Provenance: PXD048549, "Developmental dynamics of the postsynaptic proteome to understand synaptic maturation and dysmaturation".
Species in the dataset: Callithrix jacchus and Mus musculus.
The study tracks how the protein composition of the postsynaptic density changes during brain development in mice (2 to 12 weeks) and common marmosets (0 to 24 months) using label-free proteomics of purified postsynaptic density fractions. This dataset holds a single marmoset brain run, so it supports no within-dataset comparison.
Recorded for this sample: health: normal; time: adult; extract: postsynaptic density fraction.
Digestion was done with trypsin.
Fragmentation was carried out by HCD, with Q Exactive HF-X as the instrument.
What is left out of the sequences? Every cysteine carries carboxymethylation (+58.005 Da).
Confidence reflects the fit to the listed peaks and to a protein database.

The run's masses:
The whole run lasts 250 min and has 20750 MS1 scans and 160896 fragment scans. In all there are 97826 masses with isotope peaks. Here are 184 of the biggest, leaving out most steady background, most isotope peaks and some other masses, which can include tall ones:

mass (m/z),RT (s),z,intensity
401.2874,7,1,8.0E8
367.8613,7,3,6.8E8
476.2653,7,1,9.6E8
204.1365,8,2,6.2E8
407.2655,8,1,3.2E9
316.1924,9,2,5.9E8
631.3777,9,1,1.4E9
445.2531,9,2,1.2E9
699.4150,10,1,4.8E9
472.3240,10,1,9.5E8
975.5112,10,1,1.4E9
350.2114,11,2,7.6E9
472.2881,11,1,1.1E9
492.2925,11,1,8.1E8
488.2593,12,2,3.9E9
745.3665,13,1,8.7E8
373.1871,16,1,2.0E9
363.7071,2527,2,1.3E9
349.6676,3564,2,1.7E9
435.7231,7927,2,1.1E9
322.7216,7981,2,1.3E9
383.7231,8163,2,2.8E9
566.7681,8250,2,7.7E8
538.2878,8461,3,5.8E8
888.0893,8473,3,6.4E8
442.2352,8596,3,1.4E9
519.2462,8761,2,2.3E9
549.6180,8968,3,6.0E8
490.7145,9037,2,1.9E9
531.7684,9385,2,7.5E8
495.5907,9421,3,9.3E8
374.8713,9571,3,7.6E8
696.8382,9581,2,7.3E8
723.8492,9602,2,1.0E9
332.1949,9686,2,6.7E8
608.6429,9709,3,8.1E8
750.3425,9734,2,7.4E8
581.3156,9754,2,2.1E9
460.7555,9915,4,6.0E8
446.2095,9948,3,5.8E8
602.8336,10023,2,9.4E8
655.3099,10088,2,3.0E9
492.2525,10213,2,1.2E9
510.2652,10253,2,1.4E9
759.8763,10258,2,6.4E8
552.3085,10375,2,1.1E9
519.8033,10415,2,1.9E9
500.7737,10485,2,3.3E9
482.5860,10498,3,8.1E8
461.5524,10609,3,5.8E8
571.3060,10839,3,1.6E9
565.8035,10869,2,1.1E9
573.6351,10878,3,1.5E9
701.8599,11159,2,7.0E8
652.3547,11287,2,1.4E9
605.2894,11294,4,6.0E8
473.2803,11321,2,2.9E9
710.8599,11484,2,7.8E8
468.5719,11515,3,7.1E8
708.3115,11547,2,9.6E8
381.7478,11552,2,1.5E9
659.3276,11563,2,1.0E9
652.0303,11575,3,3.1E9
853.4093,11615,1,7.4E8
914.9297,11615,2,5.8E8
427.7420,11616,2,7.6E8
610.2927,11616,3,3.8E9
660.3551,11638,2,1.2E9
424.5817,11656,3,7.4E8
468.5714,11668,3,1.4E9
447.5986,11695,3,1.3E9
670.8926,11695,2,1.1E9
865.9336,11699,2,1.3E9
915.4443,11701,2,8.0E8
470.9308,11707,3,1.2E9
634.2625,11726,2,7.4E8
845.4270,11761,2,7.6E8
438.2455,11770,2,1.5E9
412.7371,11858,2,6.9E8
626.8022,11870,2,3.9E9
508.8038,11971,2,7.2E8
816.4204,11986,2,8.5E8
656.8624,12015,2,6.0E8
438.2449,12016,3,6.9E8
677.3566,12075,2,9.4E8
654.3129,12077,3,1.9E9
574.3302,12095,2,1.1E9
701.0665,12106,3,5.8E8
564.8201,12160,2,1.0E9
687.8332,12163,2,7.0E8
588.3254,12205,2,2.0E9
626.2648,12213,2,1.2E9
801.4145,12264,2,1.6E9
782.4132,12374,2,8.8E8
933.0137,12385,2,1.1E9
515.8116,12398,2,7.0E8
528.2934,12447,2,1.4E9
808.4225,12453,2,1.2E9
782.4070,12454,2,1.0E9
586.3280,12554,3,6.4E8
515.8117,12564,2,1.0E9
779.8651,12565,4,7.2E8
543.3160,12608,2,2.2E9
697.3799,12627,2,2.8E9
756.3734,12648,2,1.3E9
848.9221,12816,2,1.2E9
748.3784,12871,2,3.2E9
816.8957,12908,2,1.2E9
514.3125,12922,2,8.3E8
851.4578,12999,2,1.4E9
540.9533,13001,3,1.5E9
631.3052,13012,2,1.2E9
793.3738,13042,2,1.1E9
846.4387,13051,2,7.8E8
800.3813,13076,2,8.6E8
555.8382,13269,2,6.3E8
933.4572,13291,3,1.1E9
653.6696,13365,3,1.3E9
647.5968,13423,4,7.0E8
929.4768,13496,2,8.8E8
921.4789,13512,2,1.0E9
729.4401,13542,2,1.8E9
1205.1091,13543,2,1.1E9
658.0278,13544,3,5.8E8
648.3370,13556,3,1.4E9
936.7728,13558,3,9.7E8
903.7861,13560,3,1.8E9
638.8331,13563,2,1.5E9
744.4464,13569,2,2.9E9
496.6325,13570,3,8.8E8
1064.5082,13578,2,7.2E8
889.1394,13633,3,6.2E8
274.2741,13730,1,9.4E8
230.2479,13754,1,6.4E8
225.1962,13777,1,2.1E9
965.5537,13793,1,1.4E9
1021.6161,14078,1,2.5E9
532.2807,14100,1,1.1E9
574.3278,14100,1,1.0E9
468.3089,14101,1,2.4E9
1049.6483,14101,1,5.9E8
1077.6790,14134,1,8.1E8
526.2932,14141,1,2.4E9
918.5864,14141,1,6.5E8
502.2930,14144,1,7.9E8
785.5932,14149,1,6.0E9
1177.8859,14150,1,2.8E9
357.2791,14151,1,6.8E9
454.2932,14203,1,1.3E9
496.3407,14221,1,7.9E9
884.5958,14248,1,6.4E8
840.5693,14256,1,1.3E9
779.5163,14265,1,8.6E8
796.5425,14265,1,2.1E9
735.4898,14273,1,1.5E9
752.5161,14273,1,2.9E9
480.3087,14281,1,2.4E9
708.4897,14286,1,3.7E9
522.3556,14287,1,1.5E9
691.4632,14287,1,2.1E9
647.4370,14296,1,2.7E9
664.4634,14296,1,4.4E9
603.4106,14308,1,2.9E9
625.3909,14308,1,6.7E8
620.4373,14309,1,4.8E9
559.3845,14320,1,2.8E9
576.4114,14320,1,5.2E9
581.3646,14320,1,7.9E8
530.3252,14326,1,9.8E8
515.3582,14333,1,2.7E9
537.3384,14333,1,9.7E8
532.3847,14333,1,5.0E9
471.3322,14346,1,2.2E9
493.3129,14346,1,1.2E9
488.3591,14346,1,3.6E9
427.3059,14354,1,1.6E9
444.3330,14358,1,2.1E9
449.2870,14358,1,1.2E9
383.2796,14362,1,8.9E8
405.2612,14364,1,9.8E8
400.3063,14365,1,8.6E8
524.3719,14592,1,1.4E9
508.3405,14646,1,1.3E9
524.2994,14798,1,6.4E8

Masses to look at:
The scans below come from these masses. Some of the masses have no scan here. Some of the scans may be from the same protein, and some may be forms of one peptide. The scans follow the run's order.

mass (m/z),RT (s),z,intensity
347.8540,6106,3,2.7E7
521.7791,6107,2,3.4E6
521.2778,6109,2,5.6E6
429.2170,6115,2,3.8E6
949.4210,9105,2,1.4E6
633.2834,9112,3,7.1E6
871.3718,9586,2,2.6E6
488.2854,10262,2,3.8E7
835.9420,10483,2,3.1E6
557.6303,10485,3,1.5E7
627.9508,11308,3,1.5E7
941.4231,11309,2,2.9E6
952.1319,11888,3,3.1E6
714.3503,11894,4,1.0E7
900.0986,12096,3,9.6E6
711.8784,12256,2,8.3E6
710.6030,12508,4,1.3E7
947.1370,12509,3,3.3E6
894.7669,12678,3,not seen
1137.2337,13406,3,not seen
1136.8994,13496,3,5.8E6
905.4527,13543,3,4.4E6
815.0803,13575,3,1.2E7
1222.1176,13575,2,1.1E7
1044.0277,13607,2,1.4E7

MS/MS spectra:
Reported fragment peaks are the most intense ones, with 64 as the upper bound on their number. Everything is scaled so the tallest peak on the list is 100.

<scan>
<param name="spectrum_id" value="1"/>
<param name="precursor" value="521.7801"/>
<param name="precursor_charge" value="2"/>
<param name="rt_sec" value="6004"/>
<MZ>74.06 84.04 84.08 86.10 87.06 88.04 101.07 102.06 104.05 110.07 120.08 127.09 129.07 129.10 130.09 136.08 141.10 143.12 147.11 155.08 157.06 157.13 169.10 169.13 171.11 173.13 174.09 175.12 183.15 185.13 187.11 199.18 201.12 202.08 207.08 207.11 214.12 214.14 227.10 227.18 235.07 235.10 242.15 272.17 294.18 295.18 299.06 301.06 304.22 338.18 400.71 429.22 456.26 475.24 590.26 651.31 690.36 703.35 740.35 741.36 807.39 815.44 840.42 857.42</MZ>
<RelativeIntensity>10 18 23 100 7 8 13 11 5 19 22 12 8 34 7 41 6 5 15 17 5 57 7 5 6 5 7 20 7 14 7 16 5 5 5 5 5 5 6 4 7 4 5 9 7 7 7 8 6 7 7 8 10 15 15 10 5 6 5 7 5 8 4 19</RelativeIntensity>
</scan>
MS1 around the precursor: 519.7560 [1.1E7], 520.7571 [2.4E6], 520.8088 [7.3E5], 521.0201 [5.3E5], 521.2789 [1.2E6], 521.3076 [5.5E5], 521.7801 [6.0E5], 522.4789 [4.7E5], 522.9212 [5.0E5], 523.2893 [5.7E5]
Peak annotations: 86.10 -> imm. L/I | 88.04 -> imm. D | 110.07 -> imm. H | 127.09 -> internal-GP-CO | 136.08 -> imm. Y | 143.12 -> internal-IG-CO | 155.08 -> internal-GP | 157.13 -> a2 | 171.11 -> internal-IG | 175.12 -> y1 | 185.13 -> b2 | 242.15 -> b3 | 338.18 -> y2 | 400.71 -> y6²⁺ | 429.22 -> y7²⁺ | 475.24 -> y3 | 590.26 -> y4 | 703.35 -> y5 | 857.42 -> y7
Top candidate: AIGPIDHYR selected as M+1 (prob. 0.99)
Source protein: Tenascin-R (TNR, F7C5R7)

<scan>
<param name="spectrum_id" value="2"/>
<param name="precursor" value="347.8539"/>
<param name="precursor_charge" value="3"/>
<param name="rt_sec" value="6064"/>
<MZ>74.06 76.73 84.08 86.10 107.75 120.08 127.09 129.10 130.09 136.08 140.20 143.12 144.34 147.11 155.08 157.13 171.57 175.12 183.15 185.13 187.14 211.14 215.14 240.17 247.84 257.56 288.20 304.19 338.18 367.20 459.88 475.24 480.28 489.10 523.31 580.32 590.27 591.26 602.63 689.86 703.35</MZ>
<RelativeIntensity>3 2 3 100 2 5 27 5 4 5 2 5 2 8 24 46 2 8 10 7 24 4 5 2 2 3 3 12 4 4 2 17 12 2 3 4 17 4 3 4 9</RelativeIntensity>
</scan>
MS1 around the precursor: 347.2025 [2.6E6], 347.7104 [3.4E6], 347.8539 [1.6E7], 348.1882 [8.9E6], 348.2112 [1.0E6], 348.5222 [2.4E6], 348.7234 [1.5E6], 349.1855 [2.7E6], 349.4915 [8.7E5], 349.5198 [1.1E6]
Peak annotations: 86.10 -> imm. L/I | 127.09 -> internal-GP-CO | 136.08 -> imm. Y | 155.08 -> internal-GP | 157.13 -> a2 | 175.12 -> y1 | 183.15 -> internal-PI-CO | 185.13 -> b2 | 211.14 -> internal-PI | 338.18 -> y2 | 475.24 -> y3 | 590.27 -> y4 | 703.35 -> y5
Top candidate: AIGPIDHYR (prob. 0.99)
Source protein: Tenascin-R (TNR, F7C5R7)

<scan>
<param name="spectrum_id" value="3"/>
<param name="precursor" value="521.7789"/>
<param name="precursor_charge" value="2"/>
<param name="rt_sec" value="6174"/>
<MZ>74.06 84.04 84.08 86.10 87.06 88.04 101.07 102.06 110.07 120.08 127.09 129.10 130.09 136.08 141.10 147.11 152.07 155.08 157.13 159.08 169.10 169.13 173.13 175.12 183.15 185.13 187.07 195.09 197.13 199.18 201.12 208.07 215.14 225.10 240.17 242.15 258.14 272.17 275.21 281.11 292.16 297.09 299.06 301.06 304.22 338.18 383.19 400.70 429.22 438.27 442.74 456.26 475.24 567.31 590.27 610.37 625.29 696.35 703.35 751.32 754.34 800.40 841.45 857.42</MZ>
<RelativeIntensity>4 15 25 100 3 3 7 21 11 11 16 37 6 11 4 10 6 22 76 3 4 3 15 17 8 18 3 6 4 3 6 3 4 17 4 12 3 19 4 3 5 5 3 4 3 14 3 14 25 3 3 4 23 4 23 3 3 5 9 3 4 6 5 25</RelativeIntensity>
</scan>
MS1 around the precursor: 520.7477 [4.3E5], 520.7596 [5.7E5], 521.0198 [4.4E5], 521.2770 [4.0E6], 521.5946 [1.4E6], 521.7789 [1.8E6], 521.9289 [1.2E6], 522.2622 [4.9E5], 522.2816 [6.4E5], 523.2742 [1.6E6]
Peak annotations: 86.10 -> imm. L/I | 88.04 -> imm. D | 110.07 -> imm. H | 127.09 -> internal-GP-CO | 136.08 -> imm. Y | 155.08 -> internal-GP | 157.13 -> a2 | 175.12 -> y1 | 185.13 -> b2 | 242.15 -> b3 | 338.18 -> y2 | 383.19 -> internal-GPID | 400.70 -> y6²⁺ | 429.22 -> y7²⁺ | 475.24 -> y3 | 567.31 -> b6 | 590.27 -> y4 | 703.35 -> y5 | 800.40 -> y6 | 857.42 -> y7
Top candidate: AIGPIDHYR selected as M+1 (prob. 0.99)
Source protein: Tenascin-R (TNR, F7C5R7)

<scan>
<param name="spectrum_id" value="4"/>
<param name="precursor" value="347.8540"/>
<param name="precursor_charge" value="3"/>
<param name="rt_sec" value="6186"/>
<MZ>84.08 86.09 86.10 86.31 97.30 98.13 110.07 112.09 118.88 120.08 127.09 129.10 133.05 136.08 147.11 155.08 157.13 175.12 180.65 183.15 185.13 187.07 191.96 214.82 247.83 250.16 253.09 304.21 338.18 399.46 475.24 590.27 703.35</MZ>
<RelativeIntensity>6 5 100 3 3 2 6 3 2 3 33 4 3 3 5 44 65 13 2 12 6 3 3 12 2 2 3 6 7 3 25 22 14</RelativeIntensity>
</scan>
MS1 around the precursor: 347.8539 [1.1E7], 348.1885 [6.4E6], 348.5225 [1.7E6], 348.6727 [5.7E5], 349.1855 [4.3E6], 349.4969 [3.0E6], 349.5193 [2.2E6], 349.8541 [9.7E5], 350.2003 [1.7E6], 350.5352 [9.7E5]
The same precursor as scan 2, but 2 min later. Recurring here: that scan's b2, y1, y2, y3, y4 and y5.
Peak annotations: 86.10 -> imm. L/I | 110.07 -> imm. H | 112.09 -> imm. R-NH3 | 127.09 -> internal-GP-CO | 136.08 -> imm. Y | 155.08 -> internal-GP | 157.13 -> a2 | 175.12 -> y1 | 185.13 -> b2 | 253.09 -> internal-DH | 338.18 -> y2 | 475.24 -> y3 | 590.27 -> y4 | 703.35 -> y5
Top candidate: AIGPIDHYR (prob. 0.99)
Source protein: Tenascin-R (TNR, F7C5R7)

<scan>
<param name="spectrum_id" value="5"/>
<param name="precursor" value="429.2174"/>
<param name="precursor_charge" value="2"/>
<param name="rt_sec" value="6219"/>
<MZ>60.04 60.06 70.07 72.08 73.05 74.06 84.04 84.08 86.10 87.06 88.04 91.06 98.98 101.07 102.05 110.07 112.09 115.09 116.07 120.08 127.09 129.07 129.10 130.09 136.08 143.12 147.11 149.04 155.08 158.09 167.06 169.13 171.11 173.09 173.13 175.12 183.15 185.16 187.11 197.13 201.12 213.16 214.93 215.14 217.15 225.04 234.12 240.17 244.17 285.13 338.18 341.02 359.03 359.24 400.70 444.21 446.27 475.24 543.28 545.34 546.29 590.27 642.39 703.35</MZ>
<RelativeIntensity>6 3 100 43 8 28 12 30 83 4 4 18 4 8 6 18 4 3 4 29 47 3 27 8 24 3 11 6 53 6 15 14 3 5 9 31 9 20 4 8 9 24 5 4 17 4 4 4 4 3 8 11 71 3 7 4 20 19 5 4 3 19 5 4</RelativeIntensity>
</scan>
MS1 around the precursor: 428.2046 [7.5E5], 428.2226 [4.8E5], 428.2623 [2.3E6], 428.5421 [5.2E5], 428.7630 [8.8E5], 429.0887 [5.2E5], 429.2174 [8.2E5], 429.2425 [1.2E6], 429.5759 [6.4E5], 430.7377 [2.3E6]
Compared with scan 2, the neutral mass is about 184.12 Da lighter. Recurring here: that scan's y1, y2, y3, y4 and y5.
Peak annotations: 70.07 -> imm. P | 86.10 -> imm. L/I | 88.04 -> imm. D | 110.07 -> imm. H | 112.09 -> imm. R-NH3 | 127.09 -> a2 | 136.08 -> imm. Y | 155.08 -> b2 | 158.09 -> y1-NH3 | 175.12 -> y1 | 240.17 -> a3 | 338.18 -> y2 | 400.70 -> y6²⁺ | 475.24 -> y3 | 590.27 -> y4 | 703.35 -> y5
Top candidate: GPIDHYR (prob. 0.99)
Source protein: Tenascin-R (TNR, F7C5R7)

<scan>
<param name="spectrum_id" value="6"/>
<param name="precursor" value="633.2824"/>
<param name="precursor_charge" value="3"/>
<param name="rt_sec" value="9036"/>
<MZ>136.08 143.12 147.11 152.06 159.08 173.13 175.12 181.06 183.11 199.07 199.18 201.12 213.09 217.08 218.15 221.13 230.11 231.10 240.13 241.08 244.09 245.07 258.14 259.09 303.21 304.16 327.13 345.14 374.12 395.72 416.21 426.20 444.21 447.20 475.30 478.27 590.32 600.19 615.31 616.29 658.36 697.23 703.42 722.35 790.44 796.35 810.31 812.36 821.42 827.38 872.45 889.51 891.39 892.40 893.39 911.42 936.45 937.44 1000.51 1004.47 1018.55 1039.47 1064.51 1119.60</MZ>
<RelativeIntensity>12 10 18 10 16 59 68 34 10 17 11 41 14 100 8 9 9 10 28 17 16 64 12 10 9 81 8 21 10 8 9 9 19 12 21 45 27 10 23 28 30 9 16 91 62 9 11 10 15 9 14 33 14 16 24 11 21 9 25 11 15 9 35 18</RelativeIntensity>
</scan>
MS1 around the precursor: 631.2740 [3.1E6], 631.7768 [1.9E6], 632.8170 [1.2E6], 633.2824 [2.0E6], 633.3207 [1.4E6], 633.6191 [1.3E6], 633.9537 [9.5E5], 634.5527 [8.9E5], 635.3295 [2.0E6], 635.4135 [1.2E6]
Peak annotations: 175.12 -> y1 | 217.08 -> a2 | 245.07 -> b2 | 303.21 -> y2 | 374.12 -> b3 | 395.72 -> y7²⁺ | 416.21 -> internal-DATK | 475.30 -> y4 | 590.32 -> y5 | 790.44 -> y7 | 827.38 -> y14²⁺ | 889.51 -> y8 | 1018.55 -> y9 | 1119.60 -> y10
Top candidate: DEEEEM[Oxidation]TEVSLDATKR (prob. 0.99)
Source protein: Tenascin-R (TNR, F7C5R7)
Likely co-fragmented peptide: VTGADVPM[Oxidation]PYAK (2+, m/z 632.82): 147.11 -> y1 | 201.12 -> b2 | 218.15 -> y2 | 258.14 -> b3 | 444.21 -> b5 | 478.27 -> y4 | 722.35 -> y6 | 821.42 -> y7 | 1064.51 -> y10

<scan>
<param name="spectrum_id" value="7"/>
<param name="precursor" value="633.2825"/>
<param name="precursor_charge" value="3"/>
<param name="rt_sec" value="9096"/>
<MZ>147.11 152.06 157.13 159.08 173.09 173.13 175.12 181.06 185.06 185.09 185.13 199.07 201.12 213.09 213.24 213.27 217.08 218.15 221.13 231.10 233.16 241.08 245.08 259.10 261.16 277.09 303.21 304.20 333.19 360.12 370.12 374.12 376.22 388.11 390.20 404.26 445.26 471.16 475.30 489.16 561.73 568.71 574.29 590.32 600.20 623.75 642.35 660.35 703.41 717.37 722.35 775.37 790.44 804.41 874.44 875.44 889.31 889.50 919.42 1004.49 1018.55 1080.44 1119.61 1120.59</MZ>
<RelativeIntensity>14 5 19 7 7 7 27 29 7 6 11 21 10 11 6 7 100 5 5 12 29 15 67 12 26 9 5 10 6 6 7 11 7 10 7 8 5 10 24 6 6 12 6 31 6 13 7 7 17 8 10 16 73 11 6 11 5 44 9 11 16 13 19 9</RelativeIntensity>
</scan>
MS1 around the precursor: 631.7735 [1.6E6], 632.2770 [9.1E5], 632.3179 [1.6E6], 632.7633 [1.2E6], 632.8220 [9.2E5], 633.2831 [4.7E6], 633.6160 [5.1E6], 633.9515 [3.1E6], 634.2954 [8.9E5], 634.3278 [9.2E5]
The same precursor as scan 6. The peaks in common include scan 6's y1, y2, y4, y5, y7, y8, y9 and y10.
Peak annotations: 173.09 -> internal-AT | 173.13 -> internal-SL-CO | 175.12 -> y1 | 201.12 -> internal-SL | 213.09 -> internal-TE-H2O | 217.08 -> a2 | 231.10 -> internal-TE | 245.08 -> b2 | 277.09 -> internal-EM[Oxidation] | 303.21 -> y2 | 374.12 -> b3 | 404.26 -> y3 | 445.26 -> y8²⁺ | 475.30 -> y4 | 590.32 -> y5 | 703.41 -> y6 | 790.44 -> y7 | 889.50 -> y8 | 1018.55 -> y9 | 1119.61 -> y10
Top candidate: DEEEEM[Oxidation]TEVSLDATKR (prob. 0.99)
Source protein: Tenascin-R (TNR, F7C5R7)
Likely co-fragmented peptide: LFEVGGSPSNTR (2+, m/z 632.32): 261.16 -> b2 | 390.20 -> b3 | 574.29 -> y5 | 775.37 -> y8 | 874.44 -> y9

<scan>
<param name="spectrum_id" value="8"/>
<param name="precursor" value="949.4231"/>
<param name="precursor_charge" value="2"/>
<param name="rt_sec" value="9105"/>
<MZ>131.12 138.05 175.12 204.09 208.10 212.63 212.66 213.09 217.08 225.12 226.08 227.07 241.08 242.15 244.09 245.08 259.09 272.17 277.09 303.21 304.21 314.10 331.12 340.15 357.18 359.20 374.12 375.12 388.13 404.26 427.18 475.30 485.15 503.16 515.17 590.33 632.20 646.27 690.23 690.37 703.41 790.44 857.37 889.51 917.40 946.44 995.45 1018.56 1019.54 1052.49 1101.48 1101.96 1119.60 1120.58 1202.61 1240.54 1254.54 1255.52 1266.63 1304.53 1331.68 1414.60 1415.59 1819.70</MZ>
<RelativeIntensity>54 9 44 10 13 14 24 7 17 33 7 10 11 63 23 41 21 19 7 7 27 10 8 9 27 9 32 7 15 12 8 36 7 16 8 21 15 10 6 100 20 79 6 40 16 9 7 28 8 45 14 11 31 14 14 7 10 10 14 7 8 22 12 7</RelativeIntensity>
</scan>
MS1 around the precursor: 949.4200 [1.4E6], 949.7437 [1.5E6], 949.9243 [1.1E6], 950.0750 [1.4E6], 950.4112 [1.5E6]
Same neutral mass as scan 7, at another charge and at about the same time. Recurring here: that scan's y2, y3, y4, y5, y6, y7, y8 and y10.
Peak annotations: 175.12 -> y1 | 217.08 -> a2 | 227.07 -> b2-H2O | 245.08 -> b2 | 303.21 -> y2 | 374.12 -> b3 | 404.26 -> y3 | 475.30 -> y4 | 485.15 -> b4-H2O | 503.16 -> b4 | 590.33 -> y5 | 632.20 -> b5 | 703.41 -> y6 | 790.44 -> y7 | 889.51 -> y8 | 1119.60 -> y10 | 1266.63 -> y11 | 1331.68 -> y12-CH4SO
Top candidate: DEEEEM[Oxidation]TEVSLDATKR (prob. 0.99)
Source protein: Tenascin-R (TNR, F7C5R7)

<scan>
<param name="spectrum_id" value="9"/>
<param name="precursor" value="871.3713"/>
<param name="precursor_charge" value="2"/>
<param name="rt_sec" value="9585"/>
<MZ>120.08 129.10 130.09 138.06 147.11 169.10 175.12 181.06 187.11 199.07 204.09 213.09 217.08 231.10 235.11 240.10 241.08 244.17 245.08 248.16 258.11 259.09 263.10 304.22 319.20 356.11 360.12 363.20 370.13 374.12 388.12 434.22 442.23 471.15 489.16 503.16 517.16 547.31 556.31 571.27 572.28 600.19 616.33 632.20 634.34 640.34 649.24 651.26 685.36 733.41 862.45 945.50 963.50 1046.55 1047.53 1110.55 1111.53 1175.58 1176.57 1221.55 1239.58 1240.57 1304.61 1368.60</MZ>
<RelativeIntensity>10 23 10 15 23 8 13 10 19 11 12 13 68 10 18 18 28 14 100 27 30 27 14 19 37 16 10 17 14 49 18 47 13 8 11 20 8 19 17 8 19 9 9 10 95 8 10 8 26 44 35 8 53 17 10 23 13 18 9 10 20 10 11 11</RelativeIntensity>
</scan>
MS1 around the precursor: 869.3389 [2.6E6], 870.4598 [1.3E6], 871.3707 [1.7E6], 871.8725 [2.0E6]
Relative to scan 6, the neutral mass is about 156.10 Da lighter. The peaks in common include scan 6's b2 and b3. Shifted by that mass: that scan's y2 to 147.11 (y1 here), y4 to 319.20 (y3 here), y5 to 434.22 (y4 here), y7 to 634.34 (y6 here), y8 to 733.41 (y7 here).
Peak annotations: 129.10 -> y1-H2O | 130.09 -> y1-NH3 | 147.11 -> y1 | 169.10 -> internal-VS-H2O | 187.11 -> internal-VS | 213.09 -> internal-TE-H2O | 217.08 -> a2 | 231.10 -> internal-TE | 245.08 -> b2 | 248.16 -> y2 | 319.20 -> y3 | 356.11 -> b3-H2O | 374.12 -> b3 | 434.22 -> y4 | 503.16 -> b4 | 547.31 -> y5 | 616.33 -> y6-H2O | 632.20 -> b5 | 634.34 -> y6 | 733.41 -> y7 | 862.45 -> y8 | 945.50 -> y9-H2O | 963.50 -> y9 | 1110.55 -> y10 | 1175.58 -> y11-CH4SO | 1239.58 -> y11
Top candidate: DEEEEM[Oxidation]TEVSLDATK (prob. 0.99)
Source protein: Tenascin-R (TNR, F7C5R7)

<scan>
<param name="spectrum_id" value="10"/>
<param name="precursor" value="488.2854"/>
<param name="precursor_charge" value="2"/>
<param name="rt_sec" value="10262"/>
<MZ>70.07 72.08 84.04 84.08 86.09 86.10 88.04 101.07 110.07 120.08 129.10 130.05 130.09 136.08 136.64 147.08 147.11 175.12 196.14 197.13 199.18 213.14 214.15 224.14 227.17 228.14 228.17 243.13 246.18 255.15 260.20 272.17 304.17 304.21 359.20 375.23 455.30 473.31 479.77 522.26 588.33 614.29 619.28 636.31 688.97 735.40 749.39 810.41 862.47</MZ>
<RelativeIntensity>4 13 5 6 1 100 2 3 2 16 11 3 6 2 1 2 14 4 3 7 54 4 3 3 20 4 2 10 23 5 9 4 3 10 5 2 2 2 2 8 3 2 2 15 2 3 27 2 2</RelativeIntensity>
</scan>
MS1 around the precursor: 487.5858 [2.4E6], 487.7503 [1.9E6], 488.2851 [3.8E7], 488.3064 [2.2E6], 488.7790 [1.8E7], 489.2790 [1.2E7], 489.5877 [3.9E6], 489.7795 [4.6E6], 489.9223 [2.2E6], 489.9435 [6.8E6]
Peak annotations: 70.07 -> imm. P | 86.10 -> imm. L/I | 136.08 -> imm. Y | 175.12 -> y1 | 199.18 -> a2 | 227.17 -> b2 | 228.14 -> internal-LN | 255.15 -> y2-NH3 | 272.17 -> y2 | 359.20 -> y3 | 479.77 -> p-NH3²⁺ | 522.26 -> y4 | 619.28 -> y5-NH3 | 636.31 -> y5 | 749.39 -> y6 | 862.47 -> y7
Top candidate: LILNYSPR (prob. 0.99)
Source protein: Tenascin-R (TNR, F7C5R7)

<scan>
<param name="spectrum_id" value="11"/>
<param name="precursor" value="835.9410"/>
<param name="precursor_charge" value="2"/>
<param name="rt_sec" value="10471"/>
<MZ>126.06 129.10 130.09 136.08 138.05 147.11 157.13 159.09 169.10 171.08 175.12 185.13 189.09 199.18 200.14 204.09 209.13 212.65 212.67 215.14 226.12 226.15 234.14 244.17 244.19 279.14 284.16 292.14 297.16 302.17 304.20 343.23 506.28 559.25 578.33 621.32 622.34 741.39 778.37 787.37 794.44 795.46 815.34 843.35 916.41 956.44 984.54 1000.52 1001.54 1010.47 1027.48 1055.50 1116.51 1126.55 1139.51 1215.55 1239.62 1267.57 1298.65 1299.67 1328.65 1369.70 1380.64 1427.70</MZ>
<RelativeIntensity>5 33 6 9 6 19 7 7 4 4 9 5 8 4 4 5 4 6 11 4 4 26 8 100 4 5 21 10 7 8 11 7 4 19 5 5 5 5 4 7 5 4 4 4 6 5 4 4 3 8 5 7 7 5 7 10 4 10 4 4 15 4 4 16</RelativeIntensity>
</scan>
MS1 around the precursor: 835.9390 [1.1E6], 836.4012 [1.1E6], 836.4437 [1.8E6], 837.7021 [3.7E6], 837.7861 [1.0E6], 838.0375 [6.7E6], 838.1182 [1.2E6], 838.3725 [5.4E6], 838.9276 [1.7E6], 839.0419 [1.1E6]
Peak annotations: 129.10 -> y1-H2O | 130.09 -> y1-NH3 | 136.08 -> imm. Y | 147.11 -> y1 | 157.13 -> internal-LA-CO | 171.08 -> b2-H2O | 185.13 -> internal-LA | 189.09 -> b2 | 215.14 -> internal-TL | 226.15 -> y2-H2O | 244.17 -> y2 | 284.16 -> b3-H2O | 302.17 -> b3 | 343.23 -> y3 | 621.32 -> y10²⁺ | 984.54 -> y8 | 1116.51 -> b10 | 1215.55 -> b11 | 1328.65 -> b12 | 1369.70 -> y12 | 1427.70 -> b13
Top candidate: STLAGEQYHEVLVPK (prob. 0.99)
Source protein: Tenascin-R (TNR, F7C5R7)

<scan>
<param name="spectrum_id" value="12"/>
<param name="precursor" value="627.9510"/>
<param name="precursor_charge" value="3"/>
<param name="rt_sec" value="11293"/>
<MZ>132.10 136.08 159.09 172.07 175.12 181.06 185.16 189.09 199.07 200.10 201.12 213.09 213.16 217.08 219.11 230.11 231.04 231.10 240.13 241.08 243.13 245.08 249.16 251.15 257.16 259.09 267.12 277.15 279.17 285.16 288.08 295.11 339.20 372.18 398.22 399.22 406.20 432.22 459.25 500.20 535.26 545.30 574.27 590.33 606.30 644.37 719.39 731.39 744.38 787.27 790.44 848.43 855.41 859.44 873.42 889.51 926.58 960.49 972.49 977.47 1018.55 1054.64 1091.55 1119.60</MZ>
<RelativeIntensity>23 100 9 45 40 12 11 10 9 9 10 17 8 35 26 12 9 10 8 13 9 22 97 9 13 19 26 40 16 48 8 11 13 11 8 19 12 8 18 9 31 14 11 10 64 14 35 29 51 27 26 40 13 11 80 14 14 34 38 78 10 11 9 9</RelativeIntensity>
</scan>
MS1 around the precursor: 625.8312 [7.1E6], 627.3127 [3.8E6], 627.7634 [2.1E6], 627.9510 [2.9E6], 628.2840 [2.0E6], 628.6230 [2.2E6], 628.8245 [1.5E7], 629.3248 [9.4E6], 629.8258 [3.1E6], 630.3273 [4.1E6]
Compared with scan 6, this peptide measures about 15.99 Da lighter. The peaks in common include that scan's b2, y1, y5, y7, y8, y9 and y10.
Peak annotations: 175.12 -> y1 | 217.08 -> a2 | 245.08 -> b2 | 590.33 -> y5 | 790.44 -> y7 | 889.51 -> y8 | 1018.55 -> y9 | 1119.60 -> y10
Top candidate: DEEEEMTEVSLDATKR (prob. 0.90)
Source protein: Tenascin-R (TNR, F7C5R7)
Likely co-fragmented peptide: YLEEIATQMR (2+, m/z 627.32): 277.15 -> b2 | 406.20 -> b3 | 535.26 -> y4 | 606.30 -> y5 | 719.39 -> y6 | 848.43 -> y7 | 977.47 -> y8

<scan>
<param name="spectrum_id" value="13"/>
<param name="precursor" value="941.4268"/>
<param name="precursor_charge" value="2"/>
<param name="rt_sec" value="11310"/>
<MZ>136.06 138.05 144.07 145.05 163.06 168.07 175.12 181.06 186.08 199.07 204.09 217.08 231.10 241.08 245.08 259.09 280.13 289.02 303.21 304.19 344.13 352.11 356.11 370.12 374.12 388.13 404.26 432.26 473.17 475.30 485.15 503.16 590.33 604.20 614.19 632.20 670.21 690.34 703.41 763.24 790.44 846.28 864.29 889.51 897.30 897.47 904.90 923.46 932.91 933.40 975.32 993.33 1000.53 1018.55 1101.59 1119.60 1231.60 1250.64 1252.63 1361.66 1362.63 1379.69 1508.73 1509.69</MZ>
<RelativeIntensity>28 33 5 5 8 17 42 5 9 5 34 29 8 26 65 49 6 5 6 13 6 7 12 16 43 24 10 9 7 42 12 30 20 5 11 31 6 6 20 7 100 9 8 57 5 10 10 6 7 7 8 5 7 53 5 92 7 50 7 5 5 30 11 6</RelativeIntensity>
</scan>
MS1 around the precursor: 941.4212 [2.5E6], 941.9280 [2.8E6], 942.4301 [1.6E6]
The same neutral mass as scan 12, at another charge and at about the same time. Recurring here: scan 12's b2, y1, y5, y7, y8, y9 and y10.
Peak annotations: 175.12 -> y1 | 217.08 -> a2 | 231.10 -> internal-TE | 241.08 -> internal-EE-H2O | 245.08 -> b2 | 259.09 -> internal-EE | 303.21 -> y2 | 356.11 -> b3-H2O | 370.12 -> internal-EEE-H2O | 374.12 -> b3 | 388.13 -> internal-EEE | 404.26 -> y3 | 475.30 -> y4 | 485.15 -> b4-H2O | 503.16 -> b4 | 590.33 -> y5 | 614.19 -> b5-H2O | 632.20 -> b5 | 690.34 -> y12²⁺ | 703.41 -> y6 | 763.24 -> b6 | 790.44 -> y7 | 846.28 -> b7-H2O | 864.29 -> b7 | 889.51 -> y8 | 932.91 -> p-NH3²⁺ | 975.32 -> b8-H2O | 993.33 -> b8 | 1018.55 -> y9 | 1101.59 -> y10-H2O | 1119.60 -> y10 | 1250.64 -> y11 | 1379.69 -> y12 | 1508.73 -> y13
Top candidate: DEEEEMTEVSLDATKR (prob. 0.99)
Source protein: Tenascin-R (TNR, F7C5R7)

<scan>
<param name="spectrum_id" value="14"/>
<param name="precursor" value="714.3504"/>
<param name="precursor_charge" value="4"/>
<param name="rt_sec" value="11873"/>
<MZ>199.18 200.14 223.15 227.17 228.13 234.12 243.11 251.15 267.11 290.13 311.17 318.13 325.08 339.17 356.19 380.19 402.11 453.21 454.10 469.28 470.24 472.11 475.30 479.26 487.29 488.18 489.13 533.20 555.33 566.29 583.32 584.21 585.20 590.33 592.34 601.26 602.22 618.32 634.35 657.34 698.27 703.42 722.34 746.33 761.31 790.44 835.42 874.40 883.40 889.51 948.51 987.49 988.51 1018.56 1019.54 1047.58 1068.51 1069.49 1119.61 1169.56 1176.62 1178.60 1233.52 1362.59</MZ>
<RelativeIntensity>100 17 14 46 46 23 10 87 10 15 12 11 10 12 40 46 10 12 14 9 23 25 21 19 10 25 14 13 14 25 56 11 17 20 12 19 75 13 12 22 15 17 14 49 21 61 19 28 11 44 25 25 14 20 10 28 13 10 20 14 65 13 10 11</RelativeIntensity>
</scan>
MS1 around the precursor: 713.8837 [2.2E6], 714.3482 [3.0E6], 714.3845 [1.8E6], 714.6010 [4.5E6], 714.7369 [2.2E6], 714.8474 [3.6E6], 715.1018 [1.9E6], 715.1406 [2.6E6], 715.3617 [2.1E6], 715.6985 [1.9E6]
Compared with scan 8, the neutral mass is about 956.54 Da heavier. Shared peaks include that scan's y4, y5, y6, y7, y8 and y10.
Peak annotations: 199.18 -> a2 | 227.17 -> b2 | 475.30 -> y4 | 590.33 -> y5 | 703.42 -> y6 | 790.44 -> y7 | 883.40 -> y15-NH3²⁺ | 889.51 -> y8 | 1018.56 -> y9 | 1119.61 -> y10
Top candidate: LILNYSPRDEEEEM[Oxidation]TEVSLDATKR (prob. 0.90)
Source protein: Tenascin-R (TNR, F7C5R7)
Likely co-fragmented peptide: LHEVLLCSDLVK (2+, m/z 713.88): 251.15 -> b2 | 380.19 -> b3 | 479.26 -> b4 | 722.34 -> y6 | 835.42 -> y7 | 948.51 -> y8 | 1047.58 -> y9 | 1068.51 -> b9 | 1176.62 -> y10

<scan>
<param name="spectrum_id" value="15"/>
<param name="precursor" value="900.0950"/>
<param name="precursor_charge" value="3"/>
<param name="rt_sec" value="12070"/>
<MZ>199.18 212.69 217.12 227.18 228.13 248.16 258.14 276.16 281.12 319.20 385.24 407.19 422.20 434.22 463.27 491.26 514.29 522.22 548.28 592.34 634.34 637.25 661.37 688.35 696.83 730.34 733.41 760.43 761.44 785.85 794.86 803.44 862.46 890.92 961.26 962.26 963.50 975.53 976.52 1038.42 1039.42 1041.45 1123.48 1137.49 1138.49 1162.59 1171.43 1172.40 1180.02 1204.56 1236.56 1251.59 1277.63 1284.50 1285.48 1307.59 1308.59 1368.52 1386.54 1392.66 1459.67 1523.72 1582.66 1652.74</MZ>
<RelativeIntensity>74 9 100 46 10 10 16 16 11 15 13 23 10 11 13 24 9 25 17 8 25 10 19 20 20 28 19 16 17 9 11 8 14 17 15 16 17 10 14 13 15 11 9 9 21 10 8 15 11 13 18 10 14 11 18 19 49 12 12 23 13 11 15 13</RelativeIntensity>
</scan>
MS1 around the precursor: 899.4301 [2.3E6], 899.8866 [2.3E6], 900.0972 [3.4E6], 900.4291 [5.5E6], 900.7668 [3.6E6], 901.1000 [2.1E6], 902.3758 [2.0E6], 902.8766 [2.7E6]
Compared with scan 14, this peptide measures about 156.11 Da lighter. Recurring here: scan 14's b2. Moved by the same mass: scan 14's y4 to 319.20 (y3 here), y5 to 434.22 (y4 here), y7 to 634.34 (y6 here), y8 to 733.41 (y7 here), y9 to 862.46 (y8 here).
Peak annotations: 199.18 -> a2 | 227.18 -> b2 | 248.16 -> y2 | 319.20 -> y3 | 434.22 -> y4 | 634.34 -> y6 | 733.41 -> y7 | 862.46 -> y8 | 963.50 -> y9 | 1041.45 -> y18²⁺ | 1180.02 -> y20²⁺ | 1204.56 -> y21-CH4SO²⁺ | 1236.56 -> y21²⁺
Top candidate: LILNYSPRDEEEEM[Oxidation]TEVSLDATK (prob. 0.90)
Source protein: Tenascin-R (TNR, F7C5R7)

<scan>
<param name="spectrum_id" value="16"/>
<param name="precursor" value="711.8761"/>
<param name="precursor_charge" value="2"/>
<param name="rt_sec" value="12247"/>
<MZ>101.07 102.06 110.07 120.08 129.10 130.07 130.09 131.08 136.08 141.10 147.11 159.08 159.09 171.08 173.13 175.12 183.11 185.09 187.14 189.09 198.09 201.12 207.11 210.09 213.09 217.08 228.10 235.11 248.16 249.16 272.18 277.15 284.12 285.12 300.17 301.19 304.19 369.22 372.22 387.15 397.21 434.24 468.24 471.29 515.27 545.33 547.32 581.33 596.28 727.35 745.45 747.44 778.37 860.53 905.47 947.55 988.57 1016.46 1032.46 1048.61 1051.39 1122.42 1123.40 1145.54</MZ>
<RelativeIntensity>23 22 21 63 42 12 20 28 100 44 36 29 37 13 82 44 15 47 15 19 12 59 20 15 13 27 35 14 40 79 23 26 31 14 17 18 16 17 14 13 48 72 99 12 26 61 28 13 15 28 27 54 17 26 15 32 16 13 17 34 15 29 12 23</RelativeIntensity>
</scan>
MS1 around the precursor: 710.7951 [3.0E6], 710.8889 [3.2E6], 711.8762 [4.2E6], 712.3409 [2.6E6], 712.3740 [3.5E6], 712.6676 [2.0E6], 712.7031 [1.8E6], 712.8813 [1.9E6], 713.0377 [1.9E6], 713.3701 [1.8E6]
Peak annotations: 102.06 -> imm. E | 129.10 -> y1-H2O | 130.09 -> y1-NH3 | 131.08 -> a2 | 147.11 -> y1 | 159.08 -> b2 | 159.09 -> imm. W | 228.10 -> b3-H2O | 248.16 -> y2 | 434.24 -> y3 | 547.32 -> y4 | 747.44 -> y6 | 860.53 -> y7 | 947.55 -> y8 | 1048.61 -> y9
Top candidate: ASSETSISLIWTK (prob. 0.99)
Source protein: Tenascin-R (TNR, F7C5R7)

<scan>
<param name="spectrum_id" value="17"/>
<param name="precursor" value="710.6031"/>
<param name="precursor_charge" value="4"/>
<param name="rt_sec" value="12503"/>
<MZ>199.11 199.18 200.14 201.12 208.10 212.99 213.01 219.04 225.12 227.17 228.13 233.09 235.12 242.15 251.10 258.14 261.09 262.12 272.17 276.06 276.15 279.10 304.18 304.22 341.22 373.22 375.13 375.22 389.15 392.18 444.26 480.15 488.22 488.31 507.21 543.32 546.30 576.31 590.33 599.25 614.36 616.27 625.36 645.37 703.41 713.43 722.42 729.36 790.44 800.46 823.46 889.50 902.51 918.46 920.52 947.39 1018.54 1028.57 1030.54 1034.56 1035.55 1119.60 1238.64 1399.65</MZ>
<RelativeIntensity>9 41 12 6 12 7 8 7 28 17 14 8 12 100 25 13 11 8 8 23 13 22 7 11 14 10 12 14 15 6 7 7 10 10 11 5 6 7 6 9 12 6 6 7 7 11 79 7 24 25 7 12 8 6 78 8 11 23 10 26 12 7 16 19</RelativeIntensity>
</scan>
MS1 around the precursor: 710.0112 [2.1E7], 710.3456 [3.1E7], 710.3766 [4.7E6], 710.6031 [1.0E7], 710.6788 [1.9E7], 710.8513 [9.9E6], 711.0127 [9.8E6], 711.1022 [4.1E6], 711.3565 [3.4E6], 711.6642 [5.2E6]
Peak annotations: 199.18 -> a2 | 227.17 -> b2 | 590.33 -> y5 | 703.41 -> y6 | 790.44 -> y7 | 889.50 -> y8 | 1018.54 -> y9 | 1119.60 -> y10
Top candidate: LILNYSPRDEEEEMTEVSLDATKR selected as M+1 (prob. 0.85)
Source protein: Tenascin-R (TNR, F7C5R7)

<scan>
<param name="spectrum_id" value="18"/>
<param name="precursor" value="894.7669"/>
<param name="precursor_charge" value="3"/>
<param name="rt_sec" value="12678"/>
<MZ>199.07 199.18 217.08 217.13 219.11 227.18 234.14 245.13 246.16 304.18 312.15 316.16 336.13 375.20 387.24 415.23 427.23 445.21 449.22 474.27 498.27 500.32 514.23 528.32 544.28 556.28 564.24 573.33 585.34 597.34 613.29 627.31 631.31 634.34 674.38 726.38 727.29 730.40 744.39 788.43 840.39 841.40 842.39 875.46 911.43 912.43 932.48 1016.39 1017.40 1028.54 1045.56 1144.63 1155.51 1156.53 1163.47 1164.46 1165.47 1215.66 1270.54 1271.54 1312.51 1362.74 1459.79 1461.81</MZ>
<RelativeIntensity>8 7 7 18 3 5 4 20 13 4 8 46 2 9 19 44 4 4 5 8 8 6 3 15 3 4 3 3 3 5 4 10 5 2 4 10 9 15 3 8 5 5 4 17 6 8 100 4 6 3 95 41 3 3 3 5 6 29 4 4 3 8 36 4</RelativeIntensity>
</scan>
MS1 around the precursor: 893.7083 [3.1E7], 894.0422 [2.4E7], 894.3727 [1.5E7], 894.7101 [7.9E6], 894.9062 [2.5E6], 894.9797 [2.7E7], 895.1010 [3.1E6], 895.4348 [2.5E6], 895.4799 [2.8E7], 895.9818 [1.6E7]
Peak annotations: 199.18 -> a2 | 227.18 -> b2 | 634.34 -> y6
Top candidate: LILNYSPRDEEEEMTEVSLDATK (prob. 0.60)
Source protein: Tenascin-R (TNR, F7C5R7), if the peptide is right
Likely co-fragmented peptide: ESIPFAVIGSNTVVEAR (2+, m/z 894.98): 217.08 -> b2 | 246.16 -> y2 | 375.20 -> y3 | 474.27 -> y4 | 573.33 -> y5 | 744.39 -> b7 | 788.43 -> y7 | 875.46 -> y8 | 932.48 -> y9 | 1045.56 -> y10 | 1144.63 -> y11 | 1215.66 -> y12 | 1362.74 -> y13 | 1459.79 -> y14

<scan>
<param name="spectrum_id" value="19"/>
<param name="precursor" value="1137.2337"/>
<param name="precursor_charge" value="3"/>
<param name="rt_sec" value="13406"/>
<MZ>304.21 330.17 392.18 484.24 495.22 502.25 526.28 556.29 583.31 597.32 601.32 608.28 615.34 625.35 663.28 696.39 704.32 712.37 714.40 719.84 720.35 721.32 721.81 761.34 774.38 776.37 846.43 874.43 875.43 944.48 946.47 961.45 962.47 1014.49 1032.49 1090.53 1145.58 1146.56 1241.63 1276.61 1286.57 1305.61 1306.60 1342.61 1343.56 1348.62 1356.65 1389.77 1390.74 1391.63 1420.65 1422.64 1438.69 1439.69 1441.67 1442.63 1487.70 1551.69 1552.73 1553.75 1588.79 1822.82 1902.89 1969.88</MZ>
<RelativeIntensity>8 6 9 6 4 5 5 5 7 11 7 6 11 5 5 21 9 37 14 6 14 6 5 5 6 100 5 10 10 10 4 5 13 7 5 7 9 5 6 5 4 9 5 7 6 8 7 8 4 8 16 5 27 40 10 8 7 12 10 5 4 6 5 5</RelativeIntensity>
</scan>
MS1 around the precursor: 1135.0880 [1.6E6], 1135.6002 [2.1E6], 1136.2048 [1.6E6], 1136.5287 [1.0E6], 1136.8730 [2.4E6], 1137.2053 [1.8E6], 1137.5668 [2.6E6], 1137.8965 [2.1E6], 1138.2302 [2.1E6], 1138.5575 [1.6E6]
Peak annotations: 330.17 -> internal-LTD | 484.24 -> b5-H2O | 502.25 -> b5 | 597.32 -> b6-H2O | 608.28 -> y5 | 615.34 -> b6 | 696.39 -> b7-H2O | 712.37 -> y7-CH4SO | 714.40 -> b7 | 776.37 -> y7 | 875.43 -> y8 | 962.47 -> y9 | 1090.53 -> y10 | 1305.61 -> y12 | 1348.62 -> y26²⁺ | 1356.65 -> y13-CH4SO | 1420.65 -> y13 | 1551.69 -> y14 | 1553.75 -> y30-H2O²⁺ | 1822.82 -> y17
Top candidate: ATLTDLVPGTEYGVGISAIMN[Deamidated]SQQSVPATM[Oxidation]NAR (prob. 0.80); else ATLTDLVPGTEYGVGISAIMNSQ[Deamidated]QSVPATM[Oxidation]NAR (prob. 0.10)
Source protein: Tenascin-R (TNR, F7C5R7)

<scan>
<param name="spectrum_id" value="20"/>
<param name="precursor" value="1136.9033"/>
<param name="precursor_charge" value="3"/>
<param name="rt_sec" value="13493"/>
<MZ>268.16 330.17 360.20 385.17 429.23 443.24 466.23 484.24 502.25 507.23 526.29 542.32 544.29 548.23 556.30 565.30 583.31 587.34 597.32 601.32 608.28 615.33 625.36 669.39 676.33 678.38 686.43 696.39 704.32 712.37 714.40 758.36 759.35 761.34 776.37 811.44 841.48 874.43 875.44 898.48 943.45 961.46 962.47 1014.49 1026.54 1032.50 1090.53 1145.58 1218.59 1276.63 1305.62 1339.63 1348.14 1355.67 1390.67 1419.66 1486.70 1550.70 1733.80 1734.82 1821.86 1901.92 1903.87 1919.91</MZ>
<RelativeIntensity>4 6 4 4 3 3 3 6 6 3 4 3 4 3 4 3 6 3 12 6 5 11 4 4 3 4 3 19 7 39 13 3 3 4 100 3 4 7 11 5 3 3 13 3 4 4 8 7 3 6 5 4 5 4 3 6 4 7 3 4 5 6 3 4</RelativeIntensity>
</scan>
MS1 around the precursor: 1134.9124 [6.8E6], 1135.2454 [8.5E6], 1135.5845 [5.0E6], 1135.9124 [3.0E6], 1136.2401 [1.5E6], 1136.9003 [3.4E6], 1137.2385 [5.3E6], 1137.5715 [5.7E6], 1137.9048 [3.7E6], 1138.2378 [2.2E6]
Peak annotations: 268.16 -> b3-H2O | 330.17 -> internal-LTD | 360.20 -> y3 | 385.17 -> internal-PGTE | 429.23 -> internal-TDLV | 484.24 -> b5-H2O | 502.25 -> b5 | 507.23 -> y4 | 548.23 -> internal-PGTEY | 587.34 -> a6 | 597.32 -> b6-H2O | 608.28 -> y5 | 615.33 -> b6 | 696.39 -> b7-H2O | 712.37 -> y7-CH4SO | 714.40 -> b7 | 758.36 -> y7-H2O | 759.35 -> y7-NH3 | 776.37 -> y7 | 811.44 -> y8-CH4SO | 875.44 -> y8 | 898.48 -> y9-CH4SO | 962.47 -> y9 | 1026.54 -> y10-CH4SO | 1090.53 -> y10 | 1218.59 -> y11 | 1305.62 -> y12 | 1339.63 -> y26-NH3²⁺ | 1348.14 -> y26²⁺ | 1355.67 -> y13-CH4SO | 1419.66 -> y13 | 1486.70 -> y14-CH4SO | 1550.70 -> y14 | 1734.82 -> y16 | 1821.86 -> y17
Top candidate: ATLTDLVPGTEYGVGISAIMNSQQSVPATM[Oxidation]NAR (prob. 0.99)
Source protein: Tenascin-R (TNR, F7C5R7)

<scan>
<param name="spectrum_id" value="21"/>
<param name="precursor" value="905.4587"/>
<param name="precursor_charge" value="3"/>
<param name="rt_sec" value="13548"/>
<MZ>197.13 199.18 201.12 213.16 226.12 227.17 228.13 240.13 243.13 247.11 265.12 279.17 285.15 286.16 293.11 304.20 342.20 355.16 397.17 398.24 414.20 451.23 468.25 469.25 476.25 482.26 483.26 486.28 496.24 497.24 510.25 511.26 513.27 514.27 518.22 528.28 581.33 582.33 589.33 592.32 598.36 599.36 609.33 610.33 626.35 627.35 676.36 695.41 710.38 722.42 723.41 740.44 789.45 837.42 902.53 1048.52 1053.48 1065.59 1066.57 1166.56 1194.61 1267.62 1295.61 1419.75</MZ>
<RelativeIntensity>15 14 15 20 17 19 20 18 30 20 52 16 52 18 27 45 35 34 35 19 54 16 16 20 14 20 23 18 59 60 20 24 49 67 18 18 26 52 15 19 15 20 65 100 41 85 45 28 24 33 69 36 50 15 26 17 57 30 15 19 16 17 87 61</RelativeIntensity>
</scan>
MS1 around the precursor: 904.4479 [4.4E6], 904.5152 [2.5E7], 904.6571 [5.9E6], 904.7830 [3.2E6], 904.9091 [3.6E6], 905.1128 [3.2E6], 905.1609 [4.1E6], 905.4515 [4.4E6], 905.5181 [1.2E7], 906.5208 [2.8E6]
Peak annotations: 226.12 -> internal-PGA | 286.16 -> y5-H2O²⁺ | 355.16 -> internal-EPGA | 476.25 -> y4 | 518.22 -> internal-PGAEY | 589.33 -> y5 | 676.36 -> y6 | 710.38 -> y13²⁺ | 789.45 -> y7 | 837.42 -> b7 | 902.53 -> y8 | 1053.48 -> b9 | 1065.59 -> y9 | 1166.56 -> b10 | 1267.62 -> a11 | 1295.61 -> b11 | 1419.75 -> y13
Top candidate: DRTSYTLTDLEPGAEYIISITAER (prob. 0.90)
Source protein: Tenascin-R (TNR, F7C5R7)

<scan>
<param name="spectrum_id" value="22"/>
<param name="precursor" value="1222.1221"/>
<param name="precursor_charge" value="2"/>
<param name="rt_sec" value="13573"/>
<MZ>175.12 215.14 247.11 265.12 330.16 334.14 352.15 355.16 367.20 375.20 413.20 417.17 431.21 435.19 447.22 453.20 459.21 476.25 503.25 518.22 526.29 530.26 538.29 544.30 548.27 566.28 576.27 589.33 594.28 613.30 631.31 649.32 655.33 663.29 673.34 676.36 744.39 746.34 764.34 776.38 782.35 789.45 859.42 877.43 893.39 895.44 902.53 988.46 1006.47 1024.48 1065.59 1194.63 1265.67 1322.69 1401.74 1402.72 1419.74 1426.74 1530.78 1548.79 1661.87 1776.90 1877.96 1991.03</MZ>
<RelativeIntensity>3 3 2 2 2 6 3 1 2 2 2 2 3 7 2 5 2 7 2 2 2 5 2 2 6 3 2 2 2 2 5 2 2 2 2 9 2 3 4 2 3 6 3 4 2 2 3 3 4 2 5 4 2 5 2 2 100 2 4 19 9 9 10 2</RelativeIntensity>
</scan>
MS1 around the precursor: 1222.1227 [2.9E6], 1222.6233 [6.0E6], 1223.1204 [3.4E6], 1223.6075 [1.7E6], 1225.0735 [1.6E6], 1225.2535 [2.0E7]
Against scan 21, this peptide measures about 271.12 Da lighter. Shared peaks include that scan's y4, y5, y6, y7, y8, y9 and y13. Shifted by that mass: scan 21's b7 to 566.28 (b5 here), b9 to 782.35 (b7 here), b10 to 895.44 (b8 here), b11 to 1024.48 (b9 here).
Peak annotations: 175.12 -> y1 | 215.14 -> internal-TL | 247.11 -> internal-YT-H2O | 265.12 -> internal-YT | 330.16 -> internal-LTD | 334.14 -> b3-H2O | 352.15 -> b3 | 355.16 -> internal-EPGA | 375.20 -> y3 | 431.21 -> internal-TLTD | 435.19 -> b4-H2O | 453.20 -> b4 | 459.21 -> internal-TDLE | 476.25 -> y4 | 518.22 -> internal-PGAEY | 538.29 -> a5 | 548.27 -> b5-H2O | 566.28 -> b5 | 589.33 -> y5 | 631.31 -> internal-PGAEYI | 649.32 -> b6-H2O | 676.36 -> y6 | 764.34 -> b7-H2O | 782.35 -> b7 | 789.45 -> y7 | 877.43 -> b8-H2O | 895.44 -> b8 | 902.53 -> y8 | 1006.47 -> b9-H2O | 1024.48 -> b9 | 1065.59 -> y9 | 1194.63 -> y10 | 1265.67 -> y11 | 1322.69 -> y12 | 1401.74 -> y13-H2O | 1402.72 -> y13-NH3 | 1419.74 -> y13 | 1530.78 -> y14-H2O | 1548.79 -> y14 | 1661.87 -> y15 | 1776.90 -> y16 | 1877.96 -> y17 | 1991.03 -> y18
Top candidate: TSYTLTDLEPGAEYIISITAER (prob. 0.98)
Source protein: Tenascin-R (TNR, F7C5R7)

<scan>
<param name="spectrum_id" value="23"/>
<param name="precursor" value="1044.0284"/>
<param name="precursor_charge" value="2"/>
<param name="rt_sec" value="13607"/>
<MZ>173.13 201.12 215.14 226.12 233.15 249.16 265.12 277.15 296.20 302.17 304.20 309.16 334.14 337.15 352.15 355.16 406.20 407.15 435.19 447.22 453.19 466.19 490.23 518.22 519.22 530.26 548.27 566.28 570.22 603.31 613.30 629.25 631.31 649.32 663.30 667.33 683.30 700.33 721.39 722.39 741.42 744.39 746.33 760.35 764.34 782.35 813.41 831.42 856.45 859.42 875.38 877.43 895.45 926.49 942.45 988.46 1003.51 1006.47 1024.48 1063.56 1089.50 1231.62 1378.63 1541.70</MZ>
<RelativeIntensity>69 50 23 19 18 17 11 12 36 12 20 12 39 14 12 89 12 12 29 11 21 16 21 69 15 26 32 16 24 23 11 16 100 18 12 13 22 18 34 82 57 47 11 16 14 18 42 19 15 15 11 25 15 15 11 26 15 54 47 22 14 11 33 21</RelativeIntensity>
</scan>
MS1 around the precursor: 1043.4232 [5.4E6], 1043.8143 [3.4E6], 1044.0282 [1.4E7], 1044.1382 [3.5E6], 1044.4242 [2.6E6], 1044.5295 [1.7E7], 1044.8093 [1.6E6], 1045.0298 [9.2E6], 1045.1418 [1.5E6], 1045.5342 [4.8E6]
Against scan 22, the neutral mass is about 356.19 Da lighter. The peaks in common include that scan's b3, b4, b5, b7 and b9. Shifted by that mass: scan 22's y5 to 233.15 (y2 here), y13 to 1063.56 (y10 here).
Peak annotations: 215.14 -> y2-H2O | 226.12 -> internal-PGA | 233.15 -> y2 | 302.17 -> y3-H2O | 334.14 -> b3-H2O | 352.15 -> b3 | 355.16 -> internal-EPGA | 406.20 -> internal-EYI | 435.19 -> b4-H2O | 453.19 -> b4 | 518.22 -> internal-PGAEY | 548.27 -> b5-H2O | 566.28 -> b5 | 631.31 -> internal-PGAEYI | 649.32 -> b6-H2O | 667.33 -> b6 | 764.34 -> b7-H2O | 782.35 -> b7 | 877.43 -> b8-H2O | 1006.47 -> b9-H2O | 1024.48 -> b9 | 1063.56 -> y10 | 1378.63 -> b13 | 1541.70 -> b14
Top candidate: TSYTLTDLEPGAEYIISIT (prob. 0.99)
Source protein: Tenascin-R (TNR, F7C5R7)

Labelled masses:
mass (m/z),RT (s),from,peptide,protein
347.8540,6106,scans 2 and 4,AIGPIDHYR,TNR
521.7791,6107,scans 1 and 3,AIGPIDHYR selected as M+1,TNR
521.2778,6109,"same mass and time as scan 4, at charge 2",AIGPIDHYR,TNR
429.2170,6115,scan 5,GPIDHYR,TNR
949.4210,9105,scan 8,DEEEEM[Oxidation]TEVSLDATKR,TNR
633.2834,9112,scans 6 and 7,DEEEEM[Oxidation]TEVSLDATKR,TNR
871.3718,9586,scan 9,DEEEEM[Oxidation]TEVSLDATK,TNR
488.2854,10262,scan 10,LILNYSPR,TNR
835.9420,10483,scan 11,STLAGEQYHEVLVPK,TNR
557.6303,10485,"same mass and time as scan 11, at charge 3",STLAGEQYHEVLVPK,TNR
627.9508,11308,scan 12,DEEEEMTEVSLDATKR,TNR
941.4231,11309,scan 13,DEEEEMTEVSLDATKR,TNR
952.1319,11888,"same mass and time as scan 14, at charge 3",LILNYSPRDEEEEM[Oxidation]TEVSLDATKR,TNR
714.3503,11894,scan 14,LILNYSPRDEEEEM[Oxidation]TEVSLDATKR,TNR
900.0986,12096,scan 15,LILNYSPRDEEEEM[Oxidation]TEVSLDATK,TNR
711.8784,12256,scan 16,ASSETSISLIWTK,TNR
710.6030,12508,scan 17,LILNYSPRDEEEEMTEVSLDATKR selected as M+1,TNR
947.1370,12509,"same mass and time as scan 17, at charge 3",LILNYSPRDEEEEMTEVSLDATKR selected as M+1,TNR
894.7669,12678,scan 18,LILNYSPRDEEEEMTEVSLDATK (uncertain),"TNR, if the peptide is right"
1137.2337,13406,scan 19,ATLTDLVPGTEYGVGISAIMN[Deamidated]SQQSVPATM[Oxidation]NAR (site uncertain),TNR
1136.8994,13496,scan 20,ATLTDLVPGTEYGVGISAIMNSQQSVPATM[Oxidation]NAR,TNR
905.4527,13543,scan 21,DRTSYTLTDLEPGAEYIISITAER,TNR
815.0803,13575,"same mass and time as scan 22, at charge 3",TSYTLTDLEPGAEYIISITAER,TNR
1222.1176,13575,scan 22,TSYTLTDLEPGAEYIISITAER,TNR
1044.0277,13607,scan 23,TSYTLTDLEPGAEYIISIT,TNR

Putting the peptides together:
- Scans 1, 2, 3, 4, 5, 6, 7, 8, 9, 10, 11, 12, 13, 14, 15, 16, 17, 19, 20, 21, 22 and 23: 13 peptides of Tenascin-R (TNR, F7C5R7). These scans cover residues 629-643, 651-683, 696-717, 735-758 and 804-827 of its 1358 residues. Scan 18 may belong here too.